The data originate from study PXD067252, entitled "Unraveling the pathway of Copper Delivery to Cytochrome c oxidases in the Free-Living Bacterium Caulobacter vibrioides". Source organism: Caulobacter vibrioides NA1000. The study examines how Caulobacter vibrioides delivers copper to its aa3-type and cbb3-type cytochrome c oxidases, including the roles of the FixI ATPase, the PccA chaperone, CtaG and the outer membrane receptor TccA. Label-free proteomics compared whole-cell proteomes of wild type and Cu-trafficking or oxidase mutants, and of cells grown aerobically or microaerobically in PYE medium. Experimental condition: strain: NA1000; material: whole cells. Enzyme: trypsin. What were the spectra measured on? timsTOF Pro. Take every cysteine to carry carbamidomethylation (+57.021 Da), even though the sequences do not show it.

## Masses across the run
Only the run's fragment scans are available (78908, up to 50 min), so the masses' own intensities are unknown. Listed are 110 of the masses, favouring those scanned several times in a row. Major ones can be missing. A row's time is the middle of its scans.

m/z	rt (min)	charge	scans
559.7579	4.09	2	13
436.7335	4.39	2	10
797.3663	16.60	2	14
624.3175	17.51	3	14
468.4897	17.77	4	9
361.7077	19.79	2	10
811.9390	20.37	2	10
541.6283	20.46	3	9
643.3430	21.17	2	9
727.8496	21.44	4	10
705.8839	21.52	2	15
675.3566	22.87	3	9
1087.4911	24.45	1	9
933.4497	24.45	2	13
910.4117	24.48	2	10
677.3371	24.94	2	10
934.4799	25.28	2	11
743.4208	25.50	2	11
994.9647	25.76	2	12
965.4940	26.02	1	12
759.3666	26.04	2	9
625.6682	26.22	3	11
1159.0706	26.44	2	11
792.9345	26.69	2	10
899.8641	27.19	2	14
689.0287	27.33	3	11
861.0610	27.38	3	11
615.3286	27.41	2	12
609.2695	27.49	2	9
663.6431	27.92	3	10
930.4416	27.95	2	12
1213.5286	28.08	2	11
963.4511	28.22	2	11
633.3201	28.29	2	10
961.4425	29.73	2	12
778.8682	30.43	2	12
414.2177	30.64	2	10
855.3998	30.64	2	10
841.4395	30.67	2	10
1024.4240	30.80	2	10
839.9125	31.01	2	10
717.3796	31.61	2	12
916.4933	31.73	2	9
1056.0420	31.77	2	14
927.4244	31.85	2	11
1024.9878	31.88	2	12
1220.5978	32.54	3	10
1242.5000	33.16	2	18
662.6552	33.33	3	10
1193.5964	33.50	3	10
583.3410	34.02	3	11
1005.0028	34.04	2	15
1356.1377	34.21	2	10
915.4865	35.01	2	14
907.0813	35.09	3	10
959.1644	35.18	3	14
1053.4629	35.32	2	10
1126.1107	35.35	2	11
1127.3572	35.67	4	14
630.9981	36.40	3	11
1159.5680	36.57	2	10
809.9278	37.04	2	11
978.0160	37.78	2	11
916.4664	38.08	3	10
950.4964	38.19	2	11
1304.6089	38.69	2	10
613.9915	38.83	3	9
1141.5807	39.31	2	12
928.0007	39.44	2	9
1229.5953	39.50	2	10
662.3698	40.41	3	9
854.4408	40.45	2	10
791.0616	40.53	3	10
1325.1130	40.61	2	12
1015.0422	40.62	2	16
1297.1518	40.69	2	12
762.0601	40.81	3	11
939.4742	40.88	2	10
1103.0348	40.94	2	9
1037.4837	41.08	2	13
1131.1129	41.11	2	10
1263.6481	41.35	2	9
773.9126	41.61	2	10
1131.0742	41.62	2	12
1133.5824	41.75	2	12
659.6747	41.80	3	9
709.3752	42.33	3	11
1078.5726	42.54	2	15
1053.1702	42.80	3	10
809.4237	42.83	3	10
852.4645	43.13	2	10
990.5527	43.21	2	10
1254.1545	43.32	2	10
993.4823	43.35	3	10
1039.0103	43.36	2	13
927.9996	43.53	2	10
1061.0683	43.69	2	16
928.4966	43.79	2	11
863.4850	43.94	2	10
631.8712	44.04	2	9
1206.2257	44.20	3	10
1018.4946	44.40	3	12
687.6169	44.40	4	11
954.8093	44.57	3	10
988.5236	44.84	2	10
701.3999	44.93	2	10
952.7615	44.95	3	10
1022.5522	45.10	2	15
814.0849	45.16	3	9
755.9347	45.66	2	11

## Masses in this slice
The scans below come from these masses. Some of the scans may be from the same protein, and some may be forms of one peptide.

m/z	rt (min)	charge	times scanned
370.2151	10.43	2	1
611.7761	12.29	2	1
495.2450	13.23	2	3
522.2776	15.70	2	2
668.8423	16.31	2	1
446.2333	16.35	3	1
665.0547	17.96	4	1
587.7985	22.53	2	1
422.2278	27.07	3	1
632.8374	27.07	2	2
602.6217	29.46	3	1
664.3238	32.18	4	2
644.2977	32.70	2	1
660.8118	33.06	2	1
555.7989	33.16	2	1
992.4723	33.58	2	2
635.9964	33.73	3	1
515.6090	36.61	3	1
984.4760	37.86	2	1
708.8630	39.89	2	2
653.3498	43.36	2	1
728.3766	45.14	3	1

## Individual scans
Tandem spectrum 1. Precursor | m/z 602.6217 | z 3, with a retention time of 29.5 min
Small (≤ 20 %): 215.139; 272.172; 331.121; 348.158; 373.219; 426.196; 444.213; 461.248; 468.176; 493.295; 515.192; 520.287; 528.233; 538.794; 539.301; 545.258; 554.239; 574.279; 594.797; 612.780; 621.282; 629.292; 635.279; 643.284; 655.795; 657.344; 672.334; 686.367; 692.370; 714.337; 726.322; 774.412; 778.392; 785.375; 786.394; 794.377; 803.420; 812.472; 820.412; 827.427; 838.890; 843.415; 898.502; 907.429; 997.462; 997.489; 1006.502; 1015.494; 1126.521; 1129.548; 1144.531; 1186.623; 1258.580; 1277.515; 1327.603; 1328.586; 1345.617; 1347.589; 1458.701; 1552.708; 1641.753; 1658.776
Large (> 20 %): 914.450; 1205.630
Proposed peptides:
#1 FAELSNETAGEHFTPR | secure
Explained peaks: 272.172 (y2), 348.158 (b3), 373.219 (y3), 444.213 (internal ELSN), 461.248 (b4), 520.287 (y4), 621.282 (y11-NH3++), 635.279 (b12-NH3++), 657.344 (y5), 785.375 (y14-H2O++), 786.394 (y6), 794.377 (y14++), 843.415 (y7), 914.450 (y8), 997.489 (y9-H2O), 1015.494 (y9), 1126.521 (y10-H2O), 1144.531 (y10), 1258.580 (y11), 1327.603 (y12-H2O), 1328.586 (y12-NH3), 1345.617 (y12), 1458.701 (y13), 1641.753 (y15-NH3), 1658.776 (y15)

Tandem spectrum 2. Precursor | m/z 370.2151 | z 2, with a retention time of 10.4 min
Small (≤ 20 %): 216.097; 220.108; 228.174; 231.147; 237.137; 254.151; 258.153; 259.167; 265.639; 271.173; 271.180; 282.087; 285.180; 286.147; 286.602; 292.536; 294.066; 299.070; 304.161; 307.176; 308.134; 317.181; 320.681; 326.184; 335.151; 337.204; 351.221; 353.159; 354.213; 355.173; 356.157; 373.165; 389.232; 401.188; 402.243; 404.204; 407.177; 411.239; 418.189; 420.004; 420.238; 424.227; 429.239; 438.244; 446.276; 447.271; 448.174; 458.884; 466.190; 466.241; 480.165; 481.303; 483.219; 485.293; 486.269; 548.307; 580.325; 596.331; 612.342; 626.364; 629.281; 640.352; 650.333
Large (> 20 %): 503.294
Proposed peptides:
#1 VHGGTLR | favoured
Explained peaks: 216.097 (internal GGT), 237.137 (b2), 271.173 (y2-NH3), 320.681 (y6++), 353.159 (internal HGGT), 429.239 (y4-NH3), 446.276 (y4), 486.269 (y5-NH3), 503.294 (y5), 640.352 (y6)

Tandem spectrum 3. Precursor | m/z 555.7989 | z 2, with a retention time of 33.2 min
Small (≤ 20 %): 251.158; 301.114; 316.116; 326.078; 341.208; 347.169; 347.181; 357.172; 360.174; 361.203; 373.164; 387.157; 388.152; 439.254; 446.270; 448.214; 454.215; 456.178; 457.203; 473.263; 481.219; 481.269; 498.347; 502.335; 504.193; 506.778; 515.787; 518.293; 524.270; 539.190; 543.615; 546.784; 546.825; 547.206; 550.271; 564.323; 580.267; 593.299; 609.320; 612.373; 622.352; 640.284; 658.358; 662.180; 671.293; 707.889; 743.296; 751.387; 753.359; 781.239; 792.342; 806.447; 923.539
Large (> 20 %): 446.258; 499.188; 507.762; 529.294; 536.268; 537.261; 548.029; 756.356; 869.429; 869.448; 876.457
Proposed peptides:
#1 AGLLYM(ox)VAEK | probable
Explained peaks: 446.258 (y4), 518.293 (b5), 529.294 (y5-CH4SO), 546.784 (precursor-H2O++), 593.299 (y5), 756.356 (y6), 869.448 (y7)

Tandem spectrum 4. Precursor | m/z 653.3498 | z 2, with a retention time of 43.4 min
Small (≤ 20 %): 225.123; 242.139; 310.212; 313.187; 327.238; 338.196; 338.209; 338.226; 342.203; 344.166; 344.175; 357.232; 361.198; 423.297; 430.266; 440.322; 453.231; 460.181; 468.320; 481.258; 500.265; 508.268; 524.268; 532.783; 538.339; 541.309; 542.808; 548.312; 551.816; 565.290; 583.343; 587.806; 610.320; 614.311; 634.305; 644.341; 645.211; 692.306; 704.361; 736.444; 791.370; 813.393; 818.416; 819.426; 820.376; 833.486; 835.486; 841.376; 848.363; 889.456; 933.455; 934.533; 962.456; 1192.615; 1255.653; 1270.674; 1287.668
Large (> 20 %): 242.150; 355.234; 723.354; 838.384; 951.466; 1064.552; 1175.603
Proposed peptides:
#1 LQLIDASGFWR | secure
Explained peaks: 225.123 (b2-NH3), 242.150 (b2), 327.238 (a3), 338.209 (b3-NH3), 342.203 (internal LID), 344.175 (y2-NH3), 355.234 (b3), 361.198 (y2), 440.322 (a4), 468.320 (b4), 508.268 (y3), 524.268 (y9-NH3++), 532.783 (y9++), 565.290 (y4), 583.343 (b5), 587.806 (y10-H2O++), 634.305 (y5-H2O), 644.341 (precursor-H2O++), 723.354 (y6), 820.376 (y7-H2O), 838.384 (y7), 933.455 (y8-H2O), 951.466 (y8), 1064.552 (y9), 1175.603 (y10-NH3), 1192.615 (y10)

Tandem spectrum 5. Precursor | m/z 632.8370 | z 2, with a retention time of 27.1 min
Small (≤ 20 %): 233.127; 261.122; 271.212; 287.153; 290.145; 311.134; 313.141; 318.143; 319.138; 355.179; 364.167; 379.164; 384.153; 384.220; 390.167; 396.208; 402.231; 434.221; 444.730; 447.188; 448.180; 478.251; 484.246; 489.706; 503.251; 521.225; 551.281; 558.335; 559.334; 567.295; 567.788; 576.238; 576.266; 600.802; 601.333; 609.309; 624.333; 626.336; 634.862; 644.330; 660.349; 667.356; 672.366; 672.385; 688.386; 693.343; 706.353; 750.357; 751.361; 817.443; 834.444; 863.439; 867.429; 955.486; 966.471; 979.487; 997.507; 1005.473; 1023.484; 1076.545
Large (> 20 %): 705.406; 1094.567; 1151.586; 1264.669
Proposed peptides:
#1 IGPYEFRPSAK | secure
Explained peaks: 233.127 (internal PY-CO), 261.122 (internal PY), 318.143 (internal GPY), 384.220 (y4-H2O), 390.167 (internal PYE), 402.231 (y4), 447.188 (internal GPYE), 558.335 (y5), 567.295 (y10-H2O++), 567.788 (y10-NH3++), 624.333 (precursor-NH3++), 688.386 (y6-NH3), 705.406 (y6), 834.444 (y7), 863.439 (b7), 979.487 (y8-H2O), 997.507 (y8), 1076.545 (y9-H2O), 1094.567 (y9), 1151.586 (y10), 1264.669 (precursor)

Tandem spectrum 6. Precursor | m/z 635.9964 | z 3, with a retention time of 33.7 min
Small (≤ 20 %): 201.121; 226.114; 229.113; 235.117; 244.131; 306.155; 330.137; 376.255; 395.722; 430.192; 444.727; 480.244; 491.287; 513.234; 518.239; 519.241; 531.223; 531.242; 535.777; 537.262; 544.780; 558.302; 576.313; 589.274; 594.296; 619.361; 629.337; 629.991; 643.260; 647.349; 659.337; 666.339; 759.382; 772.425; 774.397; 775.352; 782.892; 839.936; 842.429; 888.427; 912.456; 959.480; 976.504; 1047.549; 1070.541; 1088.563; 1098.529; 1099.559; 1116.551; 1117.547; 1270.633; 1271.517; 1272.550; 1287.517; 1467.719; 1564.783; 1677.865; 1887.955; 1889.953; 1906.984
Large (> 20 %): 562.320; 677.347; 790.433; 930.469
Proposed peptides:
#1 EVLPHAPDAWIDADKTK | secure
Explained peaks: 201.121 (a2), 235.117 (internal PH), 244.131 (internal DK), 306.155 (internal PHA), 376.255 (y3), 395.722 (y7++), 430.192 (internal DADK), 480.244 (y8-NH3++), 491.287 (y4), 518.239 (internal PHAPD), 558.302 (b5-H2O), 562.320 (y5), 576.313 (b5), 589.274 (internal PHAPDA), 619.361 (a6), 629.337 (b6-H2O), 629.991 (precursor-H2O+++), 647.349 (b6), 659.337 (y6-H2O), 677.347 (y6), 772.425 (y7-H2O), 782.892 (y14++), 790.433 (y7), 912.456 (b9-H2O), 930.469 (b9), 959.480 (y8-NH3), 976.504 (y8), 1047.549 (y9), 1098.529 (b10-H2O), 1116.551 (b10), 1117.547 (b10 isotope), 1467.719 (y13), 1564.783 (y14), 1677.865 (y15)

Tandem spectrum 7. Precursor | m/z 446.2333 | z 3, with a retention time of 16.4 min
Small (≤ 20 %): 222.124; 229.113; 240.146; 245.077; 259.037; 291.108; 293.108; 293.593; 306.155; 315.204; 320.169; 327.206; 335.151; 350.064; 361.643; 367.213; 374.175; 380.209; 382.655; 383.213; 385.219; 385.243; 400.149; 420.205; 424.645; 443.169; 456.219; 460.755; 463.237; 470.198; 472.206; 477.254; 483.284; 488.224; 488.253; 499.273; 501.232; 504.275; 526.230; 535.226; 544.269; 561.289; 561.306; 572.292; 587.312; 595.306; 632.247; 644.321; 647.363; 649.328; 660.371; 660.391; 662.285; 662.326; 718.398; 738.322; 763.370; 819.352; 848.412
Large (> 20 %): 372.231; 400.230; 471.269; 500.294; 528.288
Proposed peptides:
#1 RVSGAGFYNTHK | probable
Explained peaks: 367.213 (y3-H2O), 385.219 (y3), 400.230 (b4), 471.269 (b5), 500.294 (a6), 526.230 (internal FYNT), 528.288 (b6), 644.321 (y5-H2O), 662.326 (y5), 848.412 (y7-H2O)

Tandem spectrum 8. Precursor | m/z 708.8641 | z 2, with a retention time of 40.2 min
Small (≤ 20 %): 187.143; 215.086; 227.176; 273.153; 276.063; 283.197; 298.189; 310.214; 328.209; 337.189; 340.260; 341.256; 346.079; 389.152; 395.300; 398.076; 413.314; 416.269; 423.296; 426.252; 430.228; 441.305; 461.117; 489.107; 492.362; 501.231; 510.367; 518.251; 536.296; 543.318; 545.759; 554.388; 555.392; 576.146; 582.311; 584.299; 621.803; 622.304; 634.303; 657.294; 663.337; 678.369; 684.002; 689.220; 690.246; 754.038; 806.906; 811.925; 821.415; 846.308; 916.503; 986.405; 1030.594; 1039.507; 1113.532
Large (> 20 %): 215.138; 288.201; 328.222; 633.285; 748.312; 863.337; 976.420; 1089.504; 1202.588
Proposed peptides:
#1 TLLLIDDDDDLR | secure
Explained peaks: 187.143 (a2), 215.138 (b2), 227.176 (internal LL), 288.201 (y2), 310.214 (b3-H2O), 328.222 (b3), 340.260 (internal LLL), 413.314 (a4), 423.296 (b4-H2O), 441.305 (b4), 461.117 (internal DDDD), 501.231 (y4-NH3), 518.251 (y4), 554.388 (b5), 633.285 (y5), 748.312 (y6), 846.308 (y7-NH3), 863.337 (y7), 976.420 (y8), 1089.504 (y9), 1202.588 (y10)

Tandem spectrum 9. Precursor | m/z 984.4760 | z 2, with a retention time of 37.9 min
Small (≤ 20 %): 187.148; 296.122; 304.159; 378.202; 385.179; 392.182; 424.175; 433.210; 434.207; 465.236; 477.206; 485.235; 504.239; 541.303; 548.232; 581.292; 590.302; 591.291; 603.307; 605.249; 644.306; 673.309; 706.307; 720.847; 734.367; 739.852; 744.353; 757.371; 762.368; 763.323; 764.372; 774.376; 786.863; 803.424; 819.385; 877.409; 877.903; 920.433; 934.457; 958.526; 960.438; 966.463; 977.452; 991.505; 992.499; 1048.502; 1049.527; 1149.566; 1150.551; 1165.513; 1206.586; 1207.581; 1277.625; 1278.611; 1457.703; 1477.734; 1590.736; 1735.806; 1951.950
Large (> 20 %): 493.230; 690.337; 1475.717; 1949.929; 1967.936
Proposed peptides:
#1 TIYDPTAGTGGMLSVAEER | secure
Explained peaks: 187.148 (a2), 304.159 (y2), 378.202 (b3), 392.182 (internal IYD), 433.210 (y3), 465.236 (a4), 485.235 (internal PTAGTG), 493.230 (b4), 504.239 (y4), 603.307 (y5), 673.309 (b6-H2O), 690.337 (y6), 734.367 (a7), 744.353 (b7-H2O), 762.368 (b7), 786.863 (y16-H2O++), 803.424 (y7), 819.385 (b8), 877.409 (y17++), 877.903 (y17++ isotope), 920.433 (b9), 934.457 (y8), 977.452 (b10), 991.505 (y9), 992.499 (y9 isotope), 1048.502 (y10), 1149.566 (y11), 1165.513 (b12), 1206.586 (y12), 1207.581 (y12 isotope), 1277.625 (y13), 1278.611 (b13), 1457.703 (y15-H2O), 1475.717 (y15), 1590.736 (y16), 1735.806 (y17-H2O), 1967.936 (precursor)

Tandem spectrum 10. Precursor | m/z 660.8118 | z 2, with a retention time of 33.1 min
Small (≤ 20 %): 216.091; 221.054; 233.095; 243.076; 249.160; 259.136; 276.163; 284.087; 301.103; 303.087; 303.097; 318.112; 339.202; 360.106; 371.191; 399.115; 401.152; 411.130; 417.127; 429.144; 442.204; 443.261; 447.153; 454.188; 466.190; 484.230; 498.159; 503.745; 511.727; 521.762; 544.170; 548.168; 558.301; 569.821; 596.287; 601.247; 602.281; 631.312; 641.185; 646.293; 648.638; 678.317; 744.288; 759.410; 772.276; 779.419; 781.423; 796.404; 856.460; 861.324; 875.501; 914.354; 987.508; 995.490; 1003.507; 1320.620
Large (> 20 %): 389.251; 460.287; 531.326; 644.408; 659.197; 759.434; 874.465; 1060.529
Proposed peptides:
#1 EMGEDDIAAITR | secure
Explained peaks: 233.095 (a2), 243.076 (b2-H2O), 259.136 (y2-NH3), 276.163 (y2), 318.112 (b3), 360.106 (internal EDD), 371.191 (internal DIAA), 389.251 (y3), 417.127 (internal GEDD), 429.144 (b4-H2O), 443.261 (y4-NH3), 447.153 (b4), 460.287 (y4), 521.762 (y10-H2O++), 531.326 (y5), 544.170 (b5-H2O), 596.287 (y11++), 644.408 (y6), 659.197 (b6-H2O), 759.434 (y7), 772.276 (b7-H2O), 856.460 (y8-H2O), 861.324 (b8), 874.465 (y8), 914.354 (b9-H2O), 1003.507 (y9), 1060.529 (y10)

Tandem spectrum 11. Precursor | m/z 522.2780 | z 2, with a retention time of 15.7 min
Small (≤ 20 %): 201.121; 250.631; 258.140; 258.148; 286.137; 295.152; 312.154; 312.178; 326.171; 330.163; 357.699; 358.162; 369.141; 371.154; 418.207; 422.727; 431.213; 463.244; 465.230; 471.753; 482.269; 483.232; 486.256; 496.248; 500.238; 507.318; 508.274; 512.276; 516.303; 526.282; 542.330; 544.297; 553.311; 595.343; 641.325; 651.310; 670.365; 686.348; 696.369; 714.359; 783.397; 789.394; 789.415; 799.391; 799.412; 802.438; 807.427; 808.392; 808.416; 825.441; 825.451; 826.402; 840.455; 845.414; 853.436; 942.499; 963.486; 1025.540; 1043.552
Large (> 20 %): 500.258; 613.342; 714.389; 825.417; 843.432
Proposed peptides:
#1 TVETLSTHR | secure
Explained peaks: 201.121 (b2), 250.631 (y4++), 295.152 (y2-NH3), 312.154 (b3-H2O), 312.178 (y2), 330.163 (b3), 357.699 (y6++), 431.213 (b4), 463.244 (y8-NH3++), 471.753 (y8++), 483.232 (y4-NH3), 500.258 (y4), 516.303 (a5), 526.282 (b5-H2O), 544.297 (b5), 613.342 (y5), 714.359 (b7-H2O), 714.389 (y6), 825.417 (y7-H2O), 826.402 (y7-NH3), 843.432 (y7), 942.499 (y8), 1043.552 (precursor)

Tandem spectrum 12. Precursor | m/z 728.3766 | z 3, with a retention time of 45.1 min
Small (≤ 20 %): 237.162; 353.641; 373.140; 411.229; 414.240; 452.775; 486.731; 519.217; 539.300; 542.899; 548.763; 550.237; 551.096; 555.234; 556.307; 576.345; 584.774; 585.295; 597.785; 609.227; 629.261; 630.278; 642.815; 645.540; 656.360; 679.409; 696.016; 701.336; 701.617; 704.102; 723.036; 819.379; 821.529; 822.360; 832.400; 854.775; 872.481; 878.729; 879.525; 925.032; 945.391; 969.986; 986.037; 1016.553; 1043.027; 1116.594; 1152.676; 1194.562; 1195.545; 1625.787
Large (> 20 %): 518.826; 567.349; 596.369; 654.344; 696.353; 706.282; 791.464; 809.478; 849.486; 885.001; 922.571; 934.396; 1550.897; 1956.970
Proposed peptides:
#1 ELKPDLILLDVDLPDM(ox)DGR | probable
Explained peaks: 353.641 (y6++), 452.775 (b8-H2O++), 609.227 (y5), 706.282 (y6), 791.464 (b7-H2O), 809.478 (b7), 819.379 (y7), 922.571 (b8), 934.396 (y8)

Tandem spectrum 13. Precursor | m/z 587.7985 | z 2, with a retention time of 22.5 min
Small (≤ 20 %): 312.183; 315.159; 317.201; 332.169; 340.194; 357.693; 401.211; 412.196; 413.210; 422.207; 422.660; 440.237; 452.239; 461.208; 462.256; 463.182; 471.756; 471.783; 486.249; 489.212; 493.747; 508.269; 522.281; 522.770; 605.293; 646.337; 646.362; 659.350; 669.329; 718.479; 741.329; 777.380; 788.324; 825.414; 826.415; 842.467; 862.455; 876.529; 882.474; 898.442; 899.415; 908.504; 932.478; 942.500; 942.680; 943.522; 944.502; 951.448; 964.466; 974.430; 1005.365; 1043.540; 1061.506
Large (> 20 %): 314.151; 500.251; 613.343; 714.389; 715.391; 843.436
Relative to scan 11, this peptide measures about 131.04 Da heavier. Recurring here: that scan's y2, y4, y5, y6, y6++, y7, y8 and y8++. Shifted by that mass: scan 11's b2 to 332.169 (b3 here), b3 to 461.208 (b4 here).
Proposed peptides:
#1 MTVETLSTHR | secure
Explained peaks: 312.183 (y2), 314.151 (b3-H2O), 332.169 (b3), 357.693 (y6++), 413.210 (y7-H2O++), 461.208 (b4), 471.756 (y8++), 500.251 (y4), 522.281 (y9++), 613.343 (y5), 714.389 (y6), 825.414 (y7-H2O), 826.415 (y7-NH3), 843.436 (y7), 942.500 (y8), 1043.540 (y9)

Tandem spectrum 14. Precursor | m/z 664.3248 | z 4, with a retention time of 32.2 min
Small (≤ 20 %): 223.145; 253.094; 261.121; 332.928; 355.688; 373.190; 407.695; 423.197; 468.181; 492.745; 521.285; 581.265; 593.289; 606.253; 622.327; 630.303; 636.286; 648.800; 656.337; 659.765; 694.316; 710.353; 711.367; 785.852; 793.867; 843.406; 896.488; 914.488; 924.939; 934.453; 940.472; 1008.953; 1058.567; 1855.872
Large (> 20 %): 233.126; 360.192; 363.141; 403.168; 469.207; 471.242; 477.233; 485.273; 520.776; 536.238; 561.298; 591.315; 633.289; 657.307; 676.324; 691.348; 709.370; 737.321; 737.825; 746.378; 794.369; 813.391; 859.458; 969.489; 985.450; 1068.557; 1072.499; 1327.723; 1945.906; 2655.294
Proposed peptides: unknown

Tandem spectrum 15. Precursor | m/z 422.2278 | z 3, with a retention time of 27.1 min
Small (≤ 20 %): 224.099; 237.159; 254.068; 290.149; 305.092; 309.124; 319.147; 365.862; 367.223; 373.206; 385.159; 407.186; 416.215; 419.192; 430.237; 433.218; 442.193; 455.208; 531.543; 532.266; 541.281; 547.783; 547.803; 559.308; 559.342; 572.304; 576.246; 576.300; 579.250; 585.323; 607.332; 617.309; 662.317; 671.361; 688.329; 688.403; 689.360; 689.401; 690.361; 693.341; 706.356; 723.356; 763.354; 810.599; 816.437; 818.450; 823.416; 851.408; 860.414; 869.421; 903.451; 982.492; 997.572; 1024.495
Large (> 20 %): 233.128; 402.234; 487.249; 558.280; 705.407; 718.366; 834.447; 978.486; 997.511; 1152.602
Same neutral mass as scan 5, at another charge and at about the same time. Shared peaks include that scan's y4, y6, y7 and y8.
Proposed peptides:
#1 IGPYEFRPSAK | secure
Explained peaks: 402.234 (y4), 433.218 (internal EFR), 547.783 (y9++), 576.300 (y10++), 693.341 (internal PYEFR), 705.407 (y6), 816.437 (y7-H2O), 834.447 (y7), 997.511 (y8)

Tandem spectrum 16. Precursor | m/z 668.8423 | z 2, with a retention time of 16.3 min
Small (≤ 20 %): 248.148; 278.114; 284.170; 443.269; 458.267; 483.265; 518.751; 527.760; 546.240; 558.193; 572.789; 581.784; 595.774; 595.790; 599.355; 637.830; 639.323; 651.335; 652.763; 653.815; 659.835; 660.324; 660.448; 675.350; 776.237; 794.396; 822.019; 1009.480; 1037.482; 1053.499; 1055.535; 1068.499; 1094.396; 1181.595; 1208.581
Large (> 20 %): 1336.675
Proposed peptides:
#1 RVSGAGFYNTHK | probable
Explained peaks: 284.170 (y2), 518.751 (b10-NH3++), 581.784 (y11-H2O++), 595.790 (b11++), 659.835 (precursor-H2O++), 660.324 (precursor-NH3++), 675.350 (b7), 1053.499 (b10), 1336.675 (precursor)

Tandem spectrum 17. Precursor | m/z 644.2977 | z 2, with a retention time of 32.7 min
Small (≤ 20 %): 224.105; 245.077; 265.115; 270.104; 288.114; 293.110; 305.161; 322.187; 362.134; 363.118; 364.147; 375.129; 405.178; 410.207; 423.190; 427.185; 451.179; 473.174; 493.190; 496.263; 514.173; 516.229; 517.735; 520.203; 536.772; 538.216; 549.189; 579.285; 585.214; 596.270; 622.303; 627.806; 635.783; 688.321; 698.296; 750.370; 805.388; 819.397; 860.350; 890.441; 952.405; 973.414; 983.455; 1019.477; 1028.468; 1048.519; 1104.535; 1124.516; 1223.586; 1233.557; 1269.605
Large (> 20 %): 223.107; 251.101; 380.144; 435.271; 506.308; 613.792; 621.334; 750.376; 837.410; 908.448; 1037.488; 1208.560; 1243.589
Proposed peptides:
#1 SYEASEDALFR | secure
Explained peaks: 223.107 (a2), 245.077 (internal ED), 251.101 (b2), 293.110 (internal YE), 305.161 (y2-NH3), 322.187 (y2), 362.134 (b3-H2O), 364.147 (internal YEA), 380.144 (b3), 410.207 (y7-H2O++), 423.190 (a4), 435.271 (y3), 451.179 (b4), 506.308 (y4), 520.203 (b5-H2O), 538.216 (b5), 621.334 (y5), 635.783 (precursor-NH3++), 750.376 (y6), 819.397 (y7-H2O), 837.410 (y7), 890.441 (y8-H2O), 908.448 (y8), 1019.477 (y9-H2O), 1037.488 (y9)

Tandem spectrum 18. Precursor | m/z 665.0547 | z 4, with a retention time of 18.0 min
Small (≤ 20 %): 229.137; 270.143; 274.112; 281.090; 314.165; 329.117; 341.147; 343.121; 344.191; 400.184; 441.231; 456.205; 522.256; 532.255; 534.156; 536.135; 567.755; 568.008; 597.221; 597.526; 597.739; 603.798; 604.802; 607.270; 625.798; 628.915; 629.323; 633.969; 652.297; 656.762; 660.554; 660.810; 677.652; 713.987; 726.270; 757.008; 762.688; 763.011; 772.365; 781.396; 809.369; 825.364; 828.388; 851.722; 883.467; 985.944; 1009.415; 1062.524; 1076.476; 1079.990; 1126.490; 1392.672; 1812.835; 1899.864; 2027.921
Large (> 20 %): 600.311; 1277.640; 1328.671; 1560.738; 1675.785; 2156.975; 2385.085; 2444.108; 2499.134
Proposed peptides:
#1 SAGGVEEGASHDPADATHRPDAAPEGR | secure
Explained peaks: 600.311 (y6), 603.798 (y11++), 633.969 (y18+++), 660.554 (precursor-H2O++++), 660.810 (precursor-H2O++++ isotope), 762.688 (y22+++), 772.365 (y15-NH3++), 809.369 (b25+++), 985.944 (y19++), 1277.640 (y12), 1392.672 (y13), 1560.738 (y15), 1675.785 (y16), 1812.835 (y17), 1899.864 (y18), 2027.921 (y20), 2156.975 (y21), 2385.085 (y23), 2499.134 (y25)

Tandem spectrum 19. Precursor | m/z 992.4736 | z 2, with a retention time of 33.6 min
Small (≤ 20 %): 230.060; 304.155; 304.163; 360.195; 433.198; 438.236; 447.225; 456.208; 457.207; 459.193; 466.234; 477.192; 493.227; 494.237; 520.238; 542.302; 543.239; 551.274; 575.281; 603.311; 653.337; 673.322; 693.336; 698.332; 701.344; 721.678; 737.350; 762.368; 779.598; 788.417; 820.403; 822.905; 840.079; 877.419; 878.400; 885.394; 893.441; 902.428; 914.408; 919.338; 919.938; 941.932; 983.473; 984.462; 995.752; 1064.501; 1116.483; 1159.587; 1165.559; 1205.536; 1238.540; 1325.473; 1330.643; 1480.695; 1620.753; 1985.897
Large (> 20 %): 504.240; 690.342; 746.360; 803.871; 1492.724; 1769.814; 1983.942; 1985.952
Relative to scan 9, this peptide measures about 16.00 Da heavier. Recurring here: that scan's b4, b7, y2, y4, y5 and y6. Moved by the same mass, divided by the ion's charge: scan 9's y10 to 1064.501, y11 to 1165.559, y17++ to 885.394.
Proposed peptides:
#1 TIYDPTAGTGGM(ox)LSVAEER | secure
Explained peaks: 304.163 (y2), 360.195 (b3-H2O), 433.198 (y3), 447.225 (internal M(ox)LSV), 493.227 (b4), 504.240 (y4), 603.311 (y5), 673.322 (b6-H2O), 690.342 (y6), 737.350 (y15-H2O++), 746.360 (y15++), 762.368 (b7), 803.871 (y16++), 885.394 (y17++), 902.428 (b9-H2O), 941.932 (y18++), 983.473 (precursor-H2O++), 1064.501 (y10), 1165.559 (y11), 1205.536 (y12-NH3), 1480.695 (b15), 1769.814 (y17)

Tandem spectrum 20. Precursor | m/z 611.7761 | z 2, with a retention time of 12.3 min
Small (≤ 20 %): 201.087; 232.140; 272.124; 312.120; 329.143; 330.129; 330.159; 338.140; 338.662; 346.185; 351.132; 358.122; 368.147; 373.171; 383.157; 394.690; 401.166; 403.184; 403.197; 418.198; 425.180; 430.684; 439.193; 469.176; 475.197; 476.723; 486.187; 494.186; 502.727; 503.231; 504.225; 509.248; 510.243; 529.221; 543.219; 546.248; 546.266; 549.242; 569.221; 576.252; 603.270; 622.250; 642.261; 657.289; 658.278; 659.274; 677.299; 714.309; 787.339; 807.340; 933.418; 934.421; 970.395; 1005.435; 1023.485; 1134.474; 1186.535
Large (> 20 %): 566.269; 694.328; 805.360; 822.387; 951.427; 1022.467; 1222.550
Proposed peptides:
#1 AEAEQQGYNGR | secure
Explained peaks: 201.087 (b2), 232.140 (y2), 272.124 (b3), 312.120 (internal EAE-H2O), 330.129 (internal EAE), 346.185 (y3), 373.171 (a4), 383.157 (b4-H2O), 401.166 (b4), 403.184 (y7-NH3++), 502.727 (y9-H2O++), 509.248 (y4), 529.221 (b5), 549.242 (y5-NH3), 566.269 (y5), 576.252 (y10++), 603.270 (precursor-NH3++), 657.289 (b6), 677.299 (y6-NH3), 694.328 (y6), 714.309 (b7), 805.360 (y7-NH3), 822.387 (y7), 933.418 (y8-H2O), 951.427 (y8), 1005.435 (y9-NH3), 1022.467 (y9), 1134.474 (y10-NH3), 1222.550 (precursor)

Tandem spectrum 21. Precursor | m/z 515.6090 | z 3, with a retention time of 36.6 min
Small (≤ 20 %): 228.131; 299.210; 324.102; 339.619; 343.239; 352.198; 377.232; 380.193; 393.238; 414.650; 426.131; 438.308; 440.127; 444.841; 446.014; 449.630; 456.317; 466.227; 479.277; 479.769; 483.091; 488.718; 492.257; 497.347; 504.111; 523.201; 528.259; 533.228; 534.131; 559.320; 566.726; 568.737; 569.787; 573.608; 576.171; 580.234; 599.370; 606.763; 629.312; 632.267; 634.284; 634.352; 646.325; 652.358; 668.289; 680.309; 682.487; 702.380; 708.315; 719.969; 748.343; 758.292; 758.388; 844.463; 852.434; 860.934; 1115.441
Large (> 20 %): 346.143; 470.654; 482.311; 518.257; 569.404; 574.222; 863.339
Relative to scan 8, the neutral mass is about 128.09 Da heavier. The peaks in common include scan 8's y4 and y7. Moved by the same mass: that scan's b2 to 343.239 (b3 here), b3 to 456.317 (b4 here), b4 to 569.404 (b5 here), b5 to 682.487 (b6 here).
Proposed peptides:
#1 KTLLLIDDDDDLR | secure
Explained peaks: 343.239 (b3), 438.308 (b4-H2O), 456.317 (b4), 488.718 (y8++), 518.257 (y4), 569.404 (b5), 629.312 (b11++), 682.487 (b6), 863.339 (y7)

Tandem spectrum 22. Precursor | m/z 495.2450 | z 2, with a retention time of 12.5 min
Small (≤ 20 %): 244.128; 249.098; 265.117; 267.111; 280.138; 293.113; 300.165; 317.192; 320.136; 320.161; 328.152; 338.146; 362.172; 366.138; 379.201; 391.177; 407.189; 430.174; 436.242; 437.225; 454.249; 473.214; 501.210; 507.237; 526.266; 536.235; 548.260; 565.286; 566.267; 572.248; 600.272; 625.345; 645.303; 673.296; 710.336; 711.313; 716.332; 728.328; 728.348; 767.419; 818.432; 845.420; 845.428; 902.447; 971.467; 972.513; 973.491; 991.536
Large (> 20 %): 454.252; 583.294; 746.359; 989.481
Proposed peptides:
#1 SGVYEHAAR | secure
Explained peaks: 244.128 (b3), 249.098 (internal EH-H2O), 265.117 (internal YE-CO), 267.111 (internal EH), 280.138 (internal HAA), 293.113 (internal YE), 300.165 (y3-NH3), 317.192 (y3), 320.136 (internal EHA-H2O), 320.161 (internal GVY), 338.146 (internal EHA), 407.189 (b4), 430.174 (internal YEH), 436.242 (y4-H2O), 437.225 (y4-NH3), 454.252 (y4), 501.210 (internal YEHA), 536.235 (b5), 565.286 (y5-H2O), 566.267 (y5-NH3), 583.294 (y5), 645.303 (a6), 673.296 (b6), 728.348 (y6-H2O), 746.359 (y6), 845.428 (y7), 902.447 (y8), 989.481 (precursor)

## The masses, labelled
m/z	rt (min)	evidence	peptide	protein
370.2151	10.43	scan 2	VHGGTLR (uncertain)	S-formylglutathione hydrolase (A0A0H3CB24), if the peptide is right
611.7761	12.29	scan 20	AEAEQQGYNGR	site-specific DNA-methyltransferase (adenine-specific) (A0A0H3C6A9)
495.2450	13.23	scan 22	SGVYEHAAR	S-formylglutathione hydrolase (A0A0H3CB24)
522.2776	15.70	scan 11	TVETLSTHR	S-formylglutathione hydrolase (A0A0H3CB24)
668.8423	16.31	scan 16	RVSGAGFYNTHK	site-specific DNA-methyltransferase (adenine-specific) (A0A0H3C6A9)
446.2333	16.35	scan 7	RVSGAGFYNTHK	site-specific DNA-methyltransferase (adenine-specific) (A0A0H3C6A9)
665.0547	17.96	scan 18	SAGGVEEGASHDPADATHRPDAAPEGR	LuxR-like DNA-binding protein (A0A0H3C4P0)
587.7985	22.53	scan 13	MTVETLSTHR	S-formylglutathione hydrolase (A0A0H3CB24)
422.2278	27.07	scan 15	IGPYEFRPSAK	cenR
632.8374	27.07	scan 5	IGPYEFRPSAK	cenR
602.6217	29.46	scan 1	FAELSNETAGEHFTPR	site-specific DNA-methyltransferase (adenine-specific) (A0A0H3C6A9)
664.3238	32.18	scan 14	no label	-
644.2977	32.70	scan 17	SYEASEDALFR	cenR
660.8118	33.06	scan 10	EMGEDDIAAITR	site-specific DNA-methyltransferase (adenine-specific) (A0A0H3C6A9)
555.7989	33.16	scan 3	AGLLYM(ox)VAEK	site-specific DNA-methyltransferase (adenine-specific) (A0A0H3C6A9)
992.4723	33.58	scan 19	TIYDPTAGTGGM(ox)LSVAEER	site-specific DNA-methyltransferase (adenine-specific) (A0A0H3C6A9)
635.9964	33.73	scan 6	EVLPHAPDAWIDADKTK	site-specific DNA-methyltransferase (adenine-specific) (A0A0H3C6A9)
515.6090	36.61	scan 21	KTLLLIDDDDDLR	cenR
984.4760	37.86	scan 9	TIYDPTAGTGGMLSVAEER	site-specific DNA-methyltransferase (adenine-specific) (A0A0H3C6A9)
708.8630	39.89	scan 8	TLLLIDDDDDLR	cenR
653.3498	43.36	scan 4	LQLIDASGFWR	site-specific DNA-methyltransferase (adenine-specific) (A0A0H3C6A9)
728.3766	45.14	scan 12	ELKPDLILLDVDLPDM(ox)DGR	cenR

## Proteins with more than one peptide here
- Scans 1, 3, 4, 6, 7, 9, 10, 16, 19 and 20: 8 peptides of site-specific DNA-methyltransferase (adenine-specific) (CCNA_00656, A0A0H3C6A9). These scans cover residues 70-81, 128-137, 164-179, 205-223, 300-310, 409-419, 431-442 and 552-568 of its 611 residues.
- Scans 5, 8, 12, 15, 17 and 21: 5 peptides of Two-component response regulator cenR (cenR, A0A0H3CEJ4). These scans cover residues 5-17, 47-65 and 123-144 of its 228 residues.
- Scans 11, 13 and 22: 3 peptides of S-formylglutathione hydrolase (CCNA_02600, A0A0H3CB24). These scans cover residues 1-10 and 63-71 of its 277 residues. Scan 2 may belong here too.